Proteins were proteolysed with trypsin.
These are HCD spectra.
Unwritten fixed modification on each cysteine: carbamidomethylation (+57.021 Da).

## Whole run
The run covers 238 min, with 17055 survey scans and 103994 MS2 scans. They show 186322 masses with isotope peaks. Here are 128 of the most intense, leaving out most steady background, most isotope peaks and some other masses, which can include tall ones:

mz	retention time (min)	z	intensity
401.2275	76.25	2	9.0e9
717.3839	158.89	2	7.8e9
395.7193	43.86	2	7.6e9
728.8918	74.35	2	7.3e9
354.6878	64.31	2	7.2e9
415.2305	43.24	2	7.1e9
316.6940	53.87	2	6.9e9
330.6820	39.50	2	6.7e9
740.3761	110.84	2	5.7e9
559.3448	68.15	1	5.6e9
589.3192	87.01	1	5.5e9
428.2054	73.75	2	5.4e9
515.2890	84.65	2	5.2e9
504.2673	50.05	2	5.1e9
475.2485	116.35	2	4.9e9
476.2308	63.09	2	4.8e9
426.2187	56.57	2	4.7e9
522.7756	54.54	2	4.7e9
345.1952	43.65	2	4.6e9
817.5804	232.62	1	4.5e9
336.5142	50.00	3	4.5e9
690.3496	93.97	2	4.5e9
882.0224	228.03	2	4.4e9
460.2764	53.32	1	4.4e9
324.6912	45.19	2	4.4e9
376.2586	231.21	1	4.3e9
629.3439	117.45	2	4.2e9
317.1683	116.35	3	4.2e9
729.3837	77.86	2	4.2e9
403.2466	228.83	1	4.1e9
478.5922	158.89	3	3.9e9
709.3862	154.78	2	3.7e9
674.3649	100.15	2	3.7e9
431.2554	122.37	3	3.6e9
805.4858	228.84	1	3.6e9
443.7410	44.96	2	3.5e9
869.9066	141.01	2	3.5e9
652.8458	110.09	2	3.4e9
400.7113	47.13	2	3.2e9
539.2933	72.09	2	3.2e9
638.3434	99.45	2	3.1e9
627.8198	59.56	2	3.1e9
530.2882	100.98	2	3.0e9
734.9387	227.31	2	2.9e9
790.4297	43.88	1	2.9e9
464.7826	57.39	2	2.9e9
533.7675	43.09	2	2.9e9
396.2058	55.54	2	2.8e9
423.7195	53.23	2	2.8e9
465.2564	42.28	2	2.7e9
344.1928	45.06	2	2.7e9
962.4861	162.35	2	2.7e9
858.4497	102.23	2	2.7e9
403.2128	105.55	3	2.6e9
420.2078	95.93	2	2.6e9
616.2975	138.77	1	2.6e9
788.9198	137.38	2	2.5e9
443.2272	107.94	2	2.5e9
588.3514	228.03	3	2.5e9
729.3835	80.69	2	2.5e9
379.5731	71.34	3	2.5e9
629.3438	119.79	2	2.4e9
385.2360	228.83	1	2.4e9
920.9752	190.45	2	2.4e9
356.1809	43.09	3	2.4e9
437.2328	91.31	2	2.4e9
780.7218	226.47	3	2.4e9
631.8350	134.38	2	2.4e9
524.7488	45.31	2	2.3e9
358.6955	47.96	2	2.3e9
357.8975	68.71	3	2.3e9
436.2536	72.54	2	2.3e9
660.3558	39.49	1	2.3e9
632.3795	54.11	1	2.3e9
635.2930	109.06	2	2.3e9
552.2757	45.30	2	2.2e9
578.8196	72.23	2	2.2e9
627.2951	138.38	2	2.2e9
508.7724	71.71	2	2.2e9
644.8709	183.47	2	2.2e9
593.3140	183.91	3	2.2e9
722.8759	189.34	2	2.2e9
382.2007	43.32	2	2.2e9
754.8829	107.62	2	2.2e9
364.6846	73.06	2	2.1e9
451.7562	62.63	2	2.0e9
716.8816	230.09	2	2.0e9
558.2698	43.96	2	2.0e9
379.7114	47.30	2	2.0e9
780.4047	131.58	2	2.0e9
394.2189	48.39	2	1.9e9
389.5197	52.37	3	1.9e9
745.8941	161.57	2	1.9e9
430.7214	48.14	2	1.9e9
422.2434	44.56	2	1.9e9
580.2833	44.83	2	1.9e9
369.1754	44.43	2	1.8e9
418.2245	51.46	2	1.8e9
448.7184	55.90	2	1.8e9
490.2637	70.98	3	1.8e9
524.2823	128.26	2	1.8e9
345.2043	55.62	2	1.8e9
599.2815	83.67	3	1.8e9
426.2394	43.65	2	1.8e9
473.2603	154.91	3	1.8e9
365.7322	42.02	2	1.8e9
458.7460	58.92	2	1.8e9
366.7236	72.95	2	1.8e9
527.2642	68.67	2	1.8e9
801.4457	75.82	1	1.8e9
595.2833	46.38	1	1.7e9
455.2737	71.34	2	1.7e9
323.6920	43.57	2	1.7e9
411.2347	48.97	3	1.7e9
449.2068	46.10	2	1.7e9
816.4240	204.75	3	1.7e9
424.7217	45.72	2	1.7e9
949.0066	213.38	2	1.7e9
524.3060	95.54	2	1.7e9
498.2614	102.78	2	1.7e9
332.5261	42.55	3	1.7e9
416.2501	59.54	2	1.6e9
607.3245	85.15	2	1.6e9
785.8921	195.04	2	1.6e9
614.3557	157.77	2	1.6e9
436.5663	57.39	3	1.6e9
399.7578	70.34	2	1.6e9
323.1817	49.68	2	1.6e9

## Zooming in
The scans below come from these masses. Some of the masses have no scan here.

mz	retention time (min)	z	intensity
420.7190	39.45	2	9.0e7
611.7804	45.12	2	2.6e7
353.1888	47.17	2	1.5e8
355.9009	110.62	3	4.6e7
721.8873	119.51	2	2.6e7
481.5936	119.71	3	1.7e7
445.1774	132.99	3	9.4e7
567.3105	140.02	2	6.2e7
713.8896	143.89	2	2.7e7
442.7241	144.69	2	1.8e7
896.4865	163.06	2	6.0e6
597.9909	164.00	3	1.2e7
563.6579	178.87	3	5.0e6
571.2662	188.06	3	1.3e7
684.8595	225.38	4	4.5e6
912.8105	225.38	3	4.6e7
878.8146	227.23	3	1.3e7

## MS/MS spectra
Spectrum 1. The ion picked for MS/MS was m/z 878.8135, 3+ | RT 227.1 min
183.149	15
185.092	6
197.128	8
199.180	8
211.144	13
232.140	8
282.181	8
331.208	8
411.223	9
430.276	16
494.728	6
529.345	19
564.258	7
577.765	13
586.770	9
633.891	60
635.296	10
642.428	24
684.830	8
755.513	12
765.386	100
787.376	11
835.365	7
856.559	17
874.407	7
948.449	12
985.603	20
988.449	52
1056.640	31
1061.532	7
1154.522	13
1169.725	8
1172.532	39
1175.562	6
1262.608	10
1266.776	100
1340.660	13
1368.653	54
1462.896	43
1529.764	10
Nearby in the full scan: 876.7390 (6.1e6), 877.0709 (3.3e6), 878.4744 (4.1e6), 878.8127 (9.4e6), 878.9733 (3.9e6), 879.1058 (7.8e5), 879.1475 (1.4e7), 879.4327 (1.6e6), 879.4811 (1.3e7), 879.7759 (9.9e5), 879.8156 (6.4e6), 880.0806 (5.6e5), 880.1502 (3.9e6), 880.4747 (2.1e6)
Match: VRECLESNPSPVPLAETLLVVVGR, very high, 99%
Annotated peaks: 183.149 internal PL-CO | 185.092 internal PS | 197.128 internal PV | 211.144 internal PL | 232.140 y2 | 282.181 internal PLA | 331.208 y3 | 411.223 internal PLAE | 430.276 y4 | 494.728 b8++ | 529.345 y5 | 577.765 b10-H2O++ | 586.770 b10++ | 633.891 y12++ | 635.296 b11++ | 642.428 y6 | 684.830 b12++ | 755.513 y7 | 787.376 b6 | 856.559 y8 | 874.407 b7 | 985.603 y9 | 988.449 b8 | 1056.640 y10 | 1154.522 b10-H2O | 1169.725 y11 | 1172.532 b10 | 1266.776 y12 | 1340.660 a12 | 1368.653 b12 | 1462.896 y14

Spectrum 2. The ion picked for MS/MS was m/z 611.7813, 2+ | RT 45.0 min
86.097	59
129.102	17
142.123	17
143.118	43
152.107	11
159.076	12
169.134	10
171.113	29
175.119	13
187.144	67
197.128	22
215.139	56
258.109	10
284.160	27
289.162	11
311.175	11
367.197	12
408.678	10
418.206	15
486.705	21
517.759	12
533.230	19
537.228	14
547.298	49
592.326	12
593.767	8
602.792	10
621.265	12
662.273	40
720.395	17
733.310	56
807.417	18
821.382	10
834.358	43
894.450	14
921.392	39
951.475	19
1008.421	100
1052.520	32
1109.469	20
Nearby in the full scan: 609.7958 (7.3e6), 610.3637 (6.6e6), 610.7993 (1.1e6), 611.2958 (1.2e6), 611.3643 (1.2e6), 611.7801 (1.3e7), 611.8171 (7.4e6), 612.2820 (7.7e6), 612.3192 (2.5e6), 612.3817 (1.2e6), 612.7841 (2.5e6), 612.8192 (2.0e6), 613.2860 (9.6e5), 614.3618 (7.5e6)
Match: LTSSTAEDENR, very high, 99%
Annotated peaks: 86.097 imm(L/I) | 175.119 y1 | 187.144 a2 | 197.128 b2-H2O | 215.139 b2 | 284.160 b3-H2O | 289.162 y2 | 408.678 y7-H2O++ | 418.206 y3 | 533.230 y4 | 662.273 y5 | 733.310 y6 | 834.358 y7 | 921.392 y8 | 1008.421 y9 | 1109.469 y10

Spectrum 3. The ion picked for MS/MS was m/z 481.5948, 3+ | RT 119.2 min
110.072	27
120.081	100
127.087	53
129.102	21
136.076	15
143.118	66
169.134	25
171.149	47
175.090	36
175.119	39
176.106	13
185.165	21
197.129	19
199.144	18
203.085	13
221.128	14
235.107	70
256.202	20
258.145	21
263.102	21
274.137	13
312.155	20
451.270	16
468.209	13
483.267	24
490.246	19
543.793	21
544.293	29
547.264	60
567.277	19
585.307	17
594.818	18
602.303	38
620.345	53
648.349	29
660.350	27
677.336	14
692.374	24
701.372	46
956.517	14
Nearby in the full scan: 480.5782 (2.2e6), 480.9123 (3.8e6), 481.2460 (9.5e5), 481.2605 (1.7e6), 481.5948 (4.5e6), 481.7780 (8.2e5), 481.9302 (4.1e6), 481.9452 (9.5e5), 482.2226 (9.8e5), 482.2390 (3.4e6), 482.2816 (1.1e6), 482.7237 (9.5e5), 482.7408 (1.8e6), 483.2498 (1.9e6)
Match: VVPVDSSVLGPM(ox)AR, high, 90%
Annotated peaks: 171.149 a2 | 175.119 y1 | 199.144 b2 | 274.137 y5++ | 483.267 y5-CH4SO | 490.246 y4 | 547.264 y5 | 660.350 y6

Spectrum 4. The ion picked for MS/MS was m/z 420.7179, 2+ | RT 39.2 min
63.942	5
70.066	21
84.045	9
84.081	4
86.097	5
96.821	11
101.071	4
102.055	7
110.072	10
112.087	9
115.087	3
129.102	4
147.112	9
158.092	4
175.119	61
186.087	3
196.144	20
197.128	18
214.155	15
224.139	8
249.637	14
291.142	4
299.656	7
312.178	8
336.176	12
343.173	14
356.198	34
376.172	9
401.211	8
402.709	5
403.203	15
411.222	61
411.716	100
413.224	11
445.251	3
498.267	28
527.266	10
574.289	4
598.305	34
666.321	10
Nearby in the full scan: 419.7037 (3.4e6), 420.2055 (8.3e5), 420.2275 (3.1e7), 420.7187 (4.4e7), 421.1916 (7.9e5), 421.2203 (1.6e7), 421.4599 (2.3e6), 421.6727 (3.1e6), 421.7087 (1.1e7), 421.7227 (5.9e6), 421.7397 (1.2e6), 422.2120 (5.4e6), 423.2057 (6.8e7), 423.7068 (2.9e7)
Match: EGRPPER, low, 45%
Annotated peaks: 70.066 imm(P) | 84.045 imm(E-H2O) | 102.055 a1 | 112.087 imm(R-NH3) | 158.092 y1-NH3 | 175.119 y1 | 249.637 y4++ | 343.173 b3 | 356.198 y6++ | 401.211 y3 | 411.716 p-H2O++ | 498.267 y4 | 666.321 b6

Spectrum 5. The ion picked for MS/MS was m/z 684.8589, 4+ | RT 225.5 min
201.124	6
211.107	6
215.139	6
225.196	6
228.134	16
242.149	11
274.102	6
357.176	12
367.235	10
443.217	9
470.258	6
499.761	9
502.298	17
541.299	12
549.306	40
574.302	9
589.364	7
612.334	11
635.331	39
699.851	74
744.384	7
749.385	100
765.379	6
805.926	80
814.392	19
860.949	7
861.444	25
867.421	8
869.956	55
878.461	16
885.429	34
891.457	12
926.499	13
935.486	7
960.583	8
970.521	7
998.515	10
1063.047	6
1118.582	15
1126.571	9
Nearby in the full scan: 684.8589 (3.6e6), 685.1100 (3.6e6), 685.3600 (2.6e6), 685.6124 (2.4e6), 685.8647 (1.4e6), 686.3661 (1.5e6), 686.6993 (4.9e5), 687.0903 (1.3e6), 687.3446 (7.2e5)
Match: VQELAASDALQLVEGDLRNPDVLDR, very high, 99%
Annotated peaks: 211.107 b2-NH3 | 228.134 b2 | 242.149 internal LQ | 274.102 internal ASD | 357.176 b3 | 470.258 b4 | 502.298 y4 | 541.299 b5 | 549.306 y9++ | 612.334 b6 | 635.331 y11++ | 699.851 y12++ | 749.385 y13++ | 805.926 y14++ | 814.392 b8 | 860.949 y15-H2O++ | 861.444 y15-NH3++ | 867.421 b9-H2O | 869.956 y15++ | 885.429 b9 | 926.499 y16++ | 970.521 a10 | 998.515 b10 | 1063.047 y19++ | 1126.571 b11

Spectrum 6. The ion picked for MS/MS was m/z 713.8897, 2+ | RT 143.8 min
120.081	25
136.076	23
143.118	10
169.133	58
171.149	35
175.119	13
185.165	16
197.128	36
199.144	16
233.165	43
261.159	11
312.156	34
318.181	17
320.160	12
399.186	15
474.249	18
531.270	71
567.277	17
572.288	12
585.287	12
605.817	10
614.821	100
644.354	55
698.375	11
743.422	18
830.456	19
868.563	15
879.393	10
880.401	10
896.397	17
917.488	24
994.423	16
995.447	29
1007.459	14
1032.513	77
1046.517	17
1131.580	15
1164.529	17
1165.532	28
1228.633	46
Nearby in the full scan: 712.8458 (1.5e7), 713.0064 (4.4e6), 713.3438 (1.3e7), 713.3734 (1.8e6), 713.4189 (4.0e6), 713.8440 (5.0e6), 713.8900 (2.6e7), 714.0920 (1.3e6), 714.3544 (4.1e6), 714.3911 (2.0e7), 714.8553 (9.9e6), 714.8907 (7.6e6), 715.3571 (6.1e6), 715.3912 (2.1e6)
Relative to scan 3, the neutral mass is about 16.00 Da lighter. Recurring here: that scan's b2 and y1. Shifted by that mass: that scan's y4 to 474.249, y5 to 531.270, y6 to 644.354.
Match: VVPVDSSVLGPMAR, very high, 99%
Annotated peaks: 169.133 internal VP-CO | 171.149 a2 | 175.119 y1 | 197.128 internal VP | 199.144 b2 | 312.156 internal PVD | 399.186 internal PVDS | 474.249 y4 | 531.270 y5 | 585.287 internal PVDSSV | 605.817 y12-H2O++ | 614.821 y12++ | 644.354 y6 | 743.422 y7 | 830.456 y8 | 917.488 y9 | 1032.513 y10 | 1131.580 y11 | 1228.633 y12
Likely co-fragmented peptide: FIGLDGDSVTMNR/2 at m/z 712.84, with 261.159 b2 | 318.181 b3 | 879.393 y8 | 994.423 y9 | 1164.529 y11

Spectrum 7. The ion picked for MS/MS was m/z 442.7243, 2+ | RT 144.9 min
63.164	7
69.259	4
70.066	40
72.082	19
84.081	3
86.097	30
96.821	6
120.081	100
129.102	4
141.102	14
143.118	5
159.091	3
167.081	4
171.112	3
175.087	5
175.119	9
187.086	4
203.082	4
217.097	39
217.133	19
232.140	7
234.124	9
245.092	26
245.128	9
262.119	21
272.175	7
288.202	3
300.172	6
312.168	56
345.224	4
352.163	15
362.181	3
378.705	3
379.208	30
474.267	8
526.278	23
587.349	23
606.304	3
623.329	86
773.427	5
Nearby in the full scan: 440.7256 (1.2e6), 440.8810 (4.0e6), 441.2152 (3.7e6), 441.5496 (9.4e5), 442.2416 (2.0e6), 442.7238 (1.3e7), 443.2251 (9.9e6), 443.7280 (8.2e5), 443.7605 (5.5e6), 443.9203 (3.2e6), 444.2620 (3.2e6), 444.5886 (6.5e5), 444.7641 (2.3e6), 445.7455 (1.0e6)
Match: FNPFFGR, very high, 99%
Annotated peaks: 70.066 imm(P) | 120.081 imm(F) | 175.119 y1 | 217.133 internal PF-CO | 232.140 y2 | 234.124 a2 | 245.092 b2-NH3 | 245.128 internal PF | 262.119 b2 | 312.168 y5++ | 352.163 internal FFG | 362.181 y3-NH3 | 379.208 y3 | 526.278 y4 | 606.304 y5-NH3 | 623.329 y5

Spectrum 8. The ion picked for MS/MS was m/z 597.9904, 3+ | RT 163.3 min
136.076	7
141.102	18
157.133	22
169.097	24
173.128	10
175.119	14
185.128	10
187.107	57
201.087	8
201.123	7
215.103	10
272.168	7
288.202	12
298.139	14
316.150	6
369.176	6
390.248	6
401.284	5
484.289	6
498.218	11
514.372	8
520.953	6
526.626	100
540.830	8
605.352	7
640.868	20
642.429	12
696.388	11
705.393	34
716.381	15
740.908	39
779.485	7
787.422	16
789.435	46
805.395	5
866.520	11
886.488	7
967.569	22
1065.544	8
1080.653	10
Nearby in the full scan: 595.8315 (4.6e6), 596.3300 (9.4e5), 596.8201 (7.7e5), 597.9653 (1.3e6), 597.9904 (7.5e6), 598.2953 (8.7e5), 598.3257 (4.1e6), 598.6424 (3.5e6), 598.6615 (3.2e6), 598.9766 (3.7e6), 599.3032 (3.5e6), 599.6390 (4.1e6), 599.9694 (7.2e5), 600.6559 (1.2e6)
Match: DVPAEAEITSHQLLLR, very high, 99%
Annotated peaks: 141.102 internal PA-CO | 169.097 internal PA | 175.119 y1 | 187.107 a2 | 201.087 internal AE | 215.103 b2 | 288.202 y2 | 298.139 internal PAE | 369.176 internal PAEA | 390.248 y6++ | 401.284 y3 | 484.289 y8++ | 498.218 internal PAEAE | 514.372 y4 | 526.626 y14+++ | 540.830 y9++ | 605.352 y10++ | 640.868 y11++ | 642.429 y5 | 696.388 y12-H2O++ | 705.393 y12++ | 740.908 y13++ | 779.485 y6 | 789.435 y14++ | 866.520 y7 | 967.569 y8 | 1080.653 y9

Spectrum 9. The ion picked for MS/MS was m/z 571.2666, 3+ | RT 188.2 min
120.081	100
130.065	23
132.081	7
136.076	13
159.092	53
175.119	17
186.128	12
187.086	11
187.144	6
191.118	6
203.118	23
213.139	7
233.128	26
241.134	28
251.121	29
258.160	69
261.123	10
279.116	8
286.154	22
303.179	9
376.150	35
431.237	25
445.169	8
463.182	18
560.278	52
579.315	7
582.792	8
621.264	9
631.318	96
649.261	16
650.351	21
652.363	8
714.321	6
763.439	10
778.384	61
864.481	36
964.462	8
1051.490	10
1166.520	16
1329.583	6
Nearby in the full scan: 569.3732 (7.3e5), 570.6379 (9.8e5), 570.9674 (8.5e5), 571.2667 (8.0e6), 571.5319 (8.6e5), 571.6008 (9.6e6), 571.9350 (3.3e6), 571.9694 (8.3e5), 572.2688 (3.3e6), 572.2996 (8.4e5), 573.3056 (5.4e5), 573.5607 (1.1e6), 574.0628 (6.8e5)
Match: WVPYDSWFAEQQR, very high, 99%
Annotated peaks: 120.081 imm(F) | 136.076 imm(Y) | 159.092 imm(W) | 175.119 y1 | 233.128 internal PY-CO | 258.160 a2 | 261.123 internal PY | 286.154 b2 | 303.179 y2 | 376.150 internal PYD | 431.237 y3 | 463.182 internal PYDS | 560.278 y4 | 631.318 y5 | 649.261 internal PYDSW | 778.384 y6 | 964.462 y7 | 1051.490 y8 | 1166.520 y9 | 1329.583 y10

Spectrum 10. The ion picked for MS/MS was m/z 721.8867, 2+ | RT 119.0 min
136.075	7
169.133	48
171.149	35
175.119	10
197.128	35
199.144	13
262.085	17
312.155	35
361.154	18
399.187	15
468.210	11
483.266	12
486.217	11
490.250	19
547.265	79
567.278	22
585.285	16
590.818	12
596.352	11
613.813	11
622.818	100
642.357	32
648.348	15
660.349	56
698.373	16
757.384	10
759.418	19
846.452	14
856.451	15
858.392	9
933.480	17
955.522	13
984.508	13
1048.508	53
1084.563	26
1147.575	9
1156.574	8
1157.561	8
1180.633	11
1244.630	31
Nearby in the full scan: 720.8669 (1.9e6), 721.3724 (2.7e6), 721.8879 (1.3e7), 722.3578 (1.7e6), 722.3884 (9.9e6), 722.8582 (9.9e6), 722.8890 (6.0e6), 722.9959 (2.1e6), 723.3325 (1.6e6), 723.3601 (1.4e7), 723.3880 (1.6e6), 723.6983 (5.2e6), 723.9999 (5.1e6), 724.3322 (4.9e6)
The same neutral mass as scan 3, at another charge and at about the same time. Recurring here: scan 3's b2, y1, y5 and y6.
Match: VVPVDSSVLGPM(ox)AR, very high, 99%
Annotated peaks: 169.133 internal VP-CO | 171.149 a2 | 175.119 y1 | 197.128 internal VP | 199.144 b2 | 312.155 internal PVD | 399.187 internal PVDS | 483.266 y5-CH4SO | 486.217 internal PVDSS | 547.265 y5 | 585.285 internal PVDSSV | 590.818 y12-CH4SO++ | 596.352 y6-CH4SO | 613.813 y12-H2O++ | 622.818 y12++ | 660.349 y6 | 759.418 y7 | 846.452 y8 | 933.480 y9 | 984.508 y10-CH4SO | 1048.508 y10 | 1147.575 y11 | 1180.633 y12-CH4SO | 1244.630 y12
Likely co-fragmented peptide: M(ox)NVEVVDPAEGIR/2 at m/z 722.86, with 262.085 b2 | 361.154 b3 | 642.357 y6 | 757.384 y7 | 856.451 y8 | 955.522 y9 | 1084.563 y10

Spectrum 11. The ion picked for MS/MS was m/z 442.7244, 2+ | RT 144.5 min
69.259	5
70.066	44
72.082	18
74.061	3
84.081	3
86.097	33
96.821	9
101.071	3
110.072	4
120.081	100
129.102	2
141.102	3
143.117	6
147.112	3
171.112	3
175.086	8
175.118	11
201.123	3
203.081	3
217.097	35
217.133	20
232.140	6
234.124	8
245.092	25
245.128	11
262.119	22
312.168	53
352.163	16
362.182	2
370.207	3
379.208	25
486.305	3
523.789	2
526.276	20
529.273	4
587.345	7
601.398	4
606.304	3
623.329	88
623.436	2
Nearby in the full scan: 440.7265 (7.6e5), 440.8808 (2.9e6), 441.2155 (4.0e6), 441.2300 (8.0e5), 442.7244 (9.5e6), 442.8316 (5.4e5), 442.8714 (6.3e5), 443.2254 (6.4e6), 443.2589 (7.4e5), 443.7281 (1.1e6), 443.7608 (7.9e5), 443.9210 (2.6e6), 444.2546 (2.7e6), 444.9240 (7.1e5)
Same precursor as scan 7 and at about the same time. Shared peaks include scan 7's b2, y1, y2, y3, y4, y5 and y5++.
Match: FNPFFGR, very high, 99%
Annotated peaks: 70.066 imm(P) | 120.081 imm(F) | 175.118 y1 | 217.133 internal PF-CO | 232.140 y2 | 234.124 a2 | 245.092 b2-NH3 | 245.128 internal PF | 262.119 b2 | 312.168 y5++ | 352.163 internal FFG | 362.182 y3-NH3 | 379.208 y3 | 526.276 y4 | 606.304 y5-NH3 | 623.329 y5

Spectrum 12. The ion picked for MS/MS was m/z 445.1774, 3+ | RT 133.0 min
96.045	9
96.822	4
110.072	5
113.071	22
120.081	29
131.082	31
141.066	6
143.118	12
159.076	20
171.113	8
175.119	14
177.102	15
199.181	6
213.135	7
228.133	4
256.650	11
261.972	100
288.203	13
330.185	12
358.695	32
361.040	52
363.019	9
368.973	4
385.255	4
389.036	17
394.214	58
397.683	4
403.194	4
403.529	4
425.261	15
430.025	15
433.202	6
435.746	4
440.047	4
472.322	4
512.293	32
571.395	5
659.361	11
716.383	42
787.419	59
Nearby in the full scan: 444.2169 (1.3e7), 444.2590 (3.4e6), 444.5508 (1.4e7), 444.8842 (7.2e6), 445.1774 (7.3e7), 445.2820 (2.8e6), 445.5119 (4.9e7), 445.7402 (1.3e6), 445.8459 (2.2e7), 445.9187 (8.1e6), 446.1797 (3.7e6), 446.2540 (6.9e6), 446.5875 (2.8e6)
Match: no peptide assigned

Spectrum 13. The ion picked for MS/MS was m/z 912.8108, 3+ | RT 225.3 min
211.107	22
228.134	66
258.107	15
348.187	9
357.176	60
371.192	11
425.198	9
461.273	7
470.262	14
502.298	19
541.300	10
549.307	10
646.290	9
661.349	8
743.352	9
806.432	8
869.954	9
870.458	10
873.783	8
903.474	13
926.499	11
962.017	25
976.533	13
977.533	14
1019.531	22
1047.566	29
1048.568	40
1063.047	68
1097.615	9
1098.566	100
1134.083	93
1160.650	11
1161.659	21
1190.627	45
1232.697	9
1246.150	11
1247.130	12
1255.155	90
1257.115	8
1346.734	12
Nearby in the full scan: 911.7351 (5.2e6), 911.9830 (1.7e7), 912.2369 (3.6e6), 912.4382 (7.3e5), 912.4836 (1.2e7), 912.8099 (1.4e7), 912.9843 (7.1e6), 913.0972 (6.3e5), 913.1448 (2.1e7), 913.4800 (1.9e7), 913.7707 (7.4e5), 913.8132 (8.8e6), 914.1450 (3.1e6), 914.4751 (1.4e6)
The same neutral mass as scan 5, in a different charge state and at about the same time. Shared peaks include that scan's b3, b4, b5, y4, y9++, y15++, y16++ and y19++.
Match: VQELAASDALQLVEGDLRNPDVLDR, high, 90%
Annotated peaks: 211.107 b2-NH3 | 228.134 b2 | 258.107 internal QE | 357.176 b3 | 371.192 internal QEL | 470.262 b4 | 502.298 y4 | 541.300 b5 | 549.307 y9++ | 869.954 y15++ | 870.458 y15++ iso1 | 926.499 y16++ | 962.017 y17++ | 1019.531 y18++ | 1063.047 y19++ | 1097.615 y9 | 1098.566 y20++ | 1134.083 y21++ | 1190.627 y22++ | 1246.150 y23-H2O++ | 1255.155 y23++

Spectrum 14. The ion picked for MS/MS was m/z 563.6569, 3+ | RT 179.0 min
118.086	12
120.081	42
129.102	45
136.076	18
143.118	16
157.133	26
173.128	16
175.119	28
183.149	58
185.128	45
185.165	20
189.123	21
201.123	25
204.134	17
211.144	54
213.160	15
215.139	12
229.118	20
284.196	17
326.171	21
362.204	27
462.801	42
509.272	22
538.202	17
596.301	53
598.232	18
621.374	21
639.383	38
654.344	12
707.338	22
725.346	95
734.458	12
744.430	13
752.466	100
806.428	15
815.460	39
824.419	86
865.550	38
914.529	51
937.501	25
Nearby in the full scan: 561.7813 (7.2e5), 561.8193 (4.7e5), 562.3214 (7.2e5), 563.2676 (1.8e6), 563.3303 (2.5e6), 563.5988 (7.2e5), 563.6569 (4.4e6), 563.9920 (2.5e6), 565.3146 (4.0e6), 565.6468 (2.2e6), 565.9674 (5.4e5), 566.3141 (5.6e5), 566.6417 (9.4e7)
Match: GVAKPVSILVESFGTGK, very high, 99%
Annotated peaks: 120.081 imm(F) | 129.102 a2 | 173.128 internal SI-CO | 185.165 internal LV-CO | 201.123 internal SI | 204.134 y2 | 213.160 internal LV | 229.118 internal VE | 362.204 y4 | 509.272 y5 | 596.301 y6 | 621.374 b7-H2O | 639.383 b7 | 707.338 y7-H2O | 725.346 y7 | 734.458 b8-H2O | 752.466 b8 | 824.419 y8 | 865.550 b9 | 937.501 y9

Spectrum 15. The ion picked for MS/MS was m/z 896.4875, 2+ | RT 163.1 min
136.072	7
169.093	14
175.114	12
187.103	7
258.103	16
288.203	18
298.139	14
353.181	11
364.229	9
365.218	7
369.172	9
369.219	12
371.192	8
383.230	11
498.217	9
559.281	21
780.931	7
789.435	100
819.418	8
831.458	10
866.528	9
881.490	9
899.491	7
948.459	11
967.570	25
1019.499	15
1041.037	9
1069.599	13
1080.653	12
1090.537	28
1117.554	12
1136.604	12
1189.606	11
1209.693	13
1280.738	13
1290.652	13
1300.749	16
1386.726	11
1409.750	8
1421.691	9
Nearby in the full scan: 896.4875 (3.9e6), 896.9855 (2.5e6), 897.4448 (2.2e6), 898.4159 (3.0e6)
The same neutral mass as scan 8, in a different charge state and at about the same time. The peaks in common include scan 8's y2, y7, y8, y9 and y14++.
Match: DVPAEAEITSHQLLLR, very high, 99%
Annotated peaks: 288.203 y2 | 298.139 internal PAE | 498.217 internal PAEAE | 780.931 y14-NH3++ | 789.435 y14++ | 866.528 y7 | 967.570 y8 | 1080.653 y9 | 1209.693 y10 | 1280.738 y11

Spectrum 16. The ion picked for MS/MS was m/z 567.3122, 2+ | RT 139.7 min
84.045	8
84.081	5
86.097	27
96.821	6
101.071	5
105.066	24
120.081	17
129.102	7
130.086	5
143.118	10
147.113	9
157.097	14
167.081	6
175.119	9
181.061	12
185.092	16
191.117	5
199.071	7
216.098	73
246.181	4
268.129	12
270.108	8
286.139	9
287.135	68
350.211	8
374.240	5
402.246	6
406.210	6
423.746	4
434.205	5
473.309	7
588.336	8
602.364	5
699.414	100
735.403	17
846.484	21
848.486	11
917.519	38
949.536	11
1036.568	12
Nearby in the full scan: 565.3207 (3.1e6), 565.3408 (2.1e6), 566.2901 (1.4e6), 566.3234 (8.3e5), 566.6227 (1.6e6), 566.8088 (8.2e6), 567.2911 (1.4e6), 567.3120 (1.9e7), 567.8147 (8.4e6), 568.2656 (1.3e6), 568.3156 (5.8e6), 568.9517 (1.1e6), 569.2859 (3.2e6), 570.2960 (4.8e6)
Match: PSTLFDVQVK, very high, 99%
Annotated peaks: 84.045 imm(Q-NH3) | 84.081 imm(K-NH3) | 86.097 imm(L/I) | 101.071 imm(Q) | 120.081 imm(F) | 129.102 y1-H2O | 130.086 y1-NH3 | 147.113 y1 | 157.097 a2 | 167.081 b2-H2O | 185.092 b2 | 246.181 y2 | 268.129 b3-H2O | 286.139 b3 | 374.240 y3 | 473.309 y4 | 588.336 y5 | 735.403 y6 | 848.486 y7 | 949.536 y8 | 1036.568 y9

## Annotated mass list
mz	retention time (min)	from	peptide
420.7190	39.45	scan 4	EGRPPER (only a guess)
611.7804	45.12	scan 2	LTSSTAEDENR
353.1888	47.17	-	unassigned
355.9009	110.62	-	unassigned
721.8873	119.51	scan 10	VVPVDSSVLGPM(ox)AR
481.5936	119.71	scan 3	VVPVDSSVLGPM(ox)AR
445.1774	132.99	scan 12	unassigned
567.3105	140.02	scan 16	PSTLFDVQVK
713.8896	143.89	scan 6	VVPVDSSVLGPMAR
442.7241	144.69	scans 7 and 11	FNPFFGR
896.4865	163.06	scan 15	DVPAEAEITSHQLLLR
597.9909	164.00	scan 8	DVPAEAEITSHQLLLR
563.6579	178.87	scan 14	GVAKPVSILVESFGTGK
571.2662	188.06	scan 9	WVPYDSWFAEQQR
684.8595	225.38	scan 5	VQELAASDALQLVEGDLRNPDVLDR
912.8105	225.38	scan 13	VQELAASDALQLVEGDLRNPDVLDR
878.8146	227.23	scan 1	VRECLESNPSPVPLAETLLVVVGR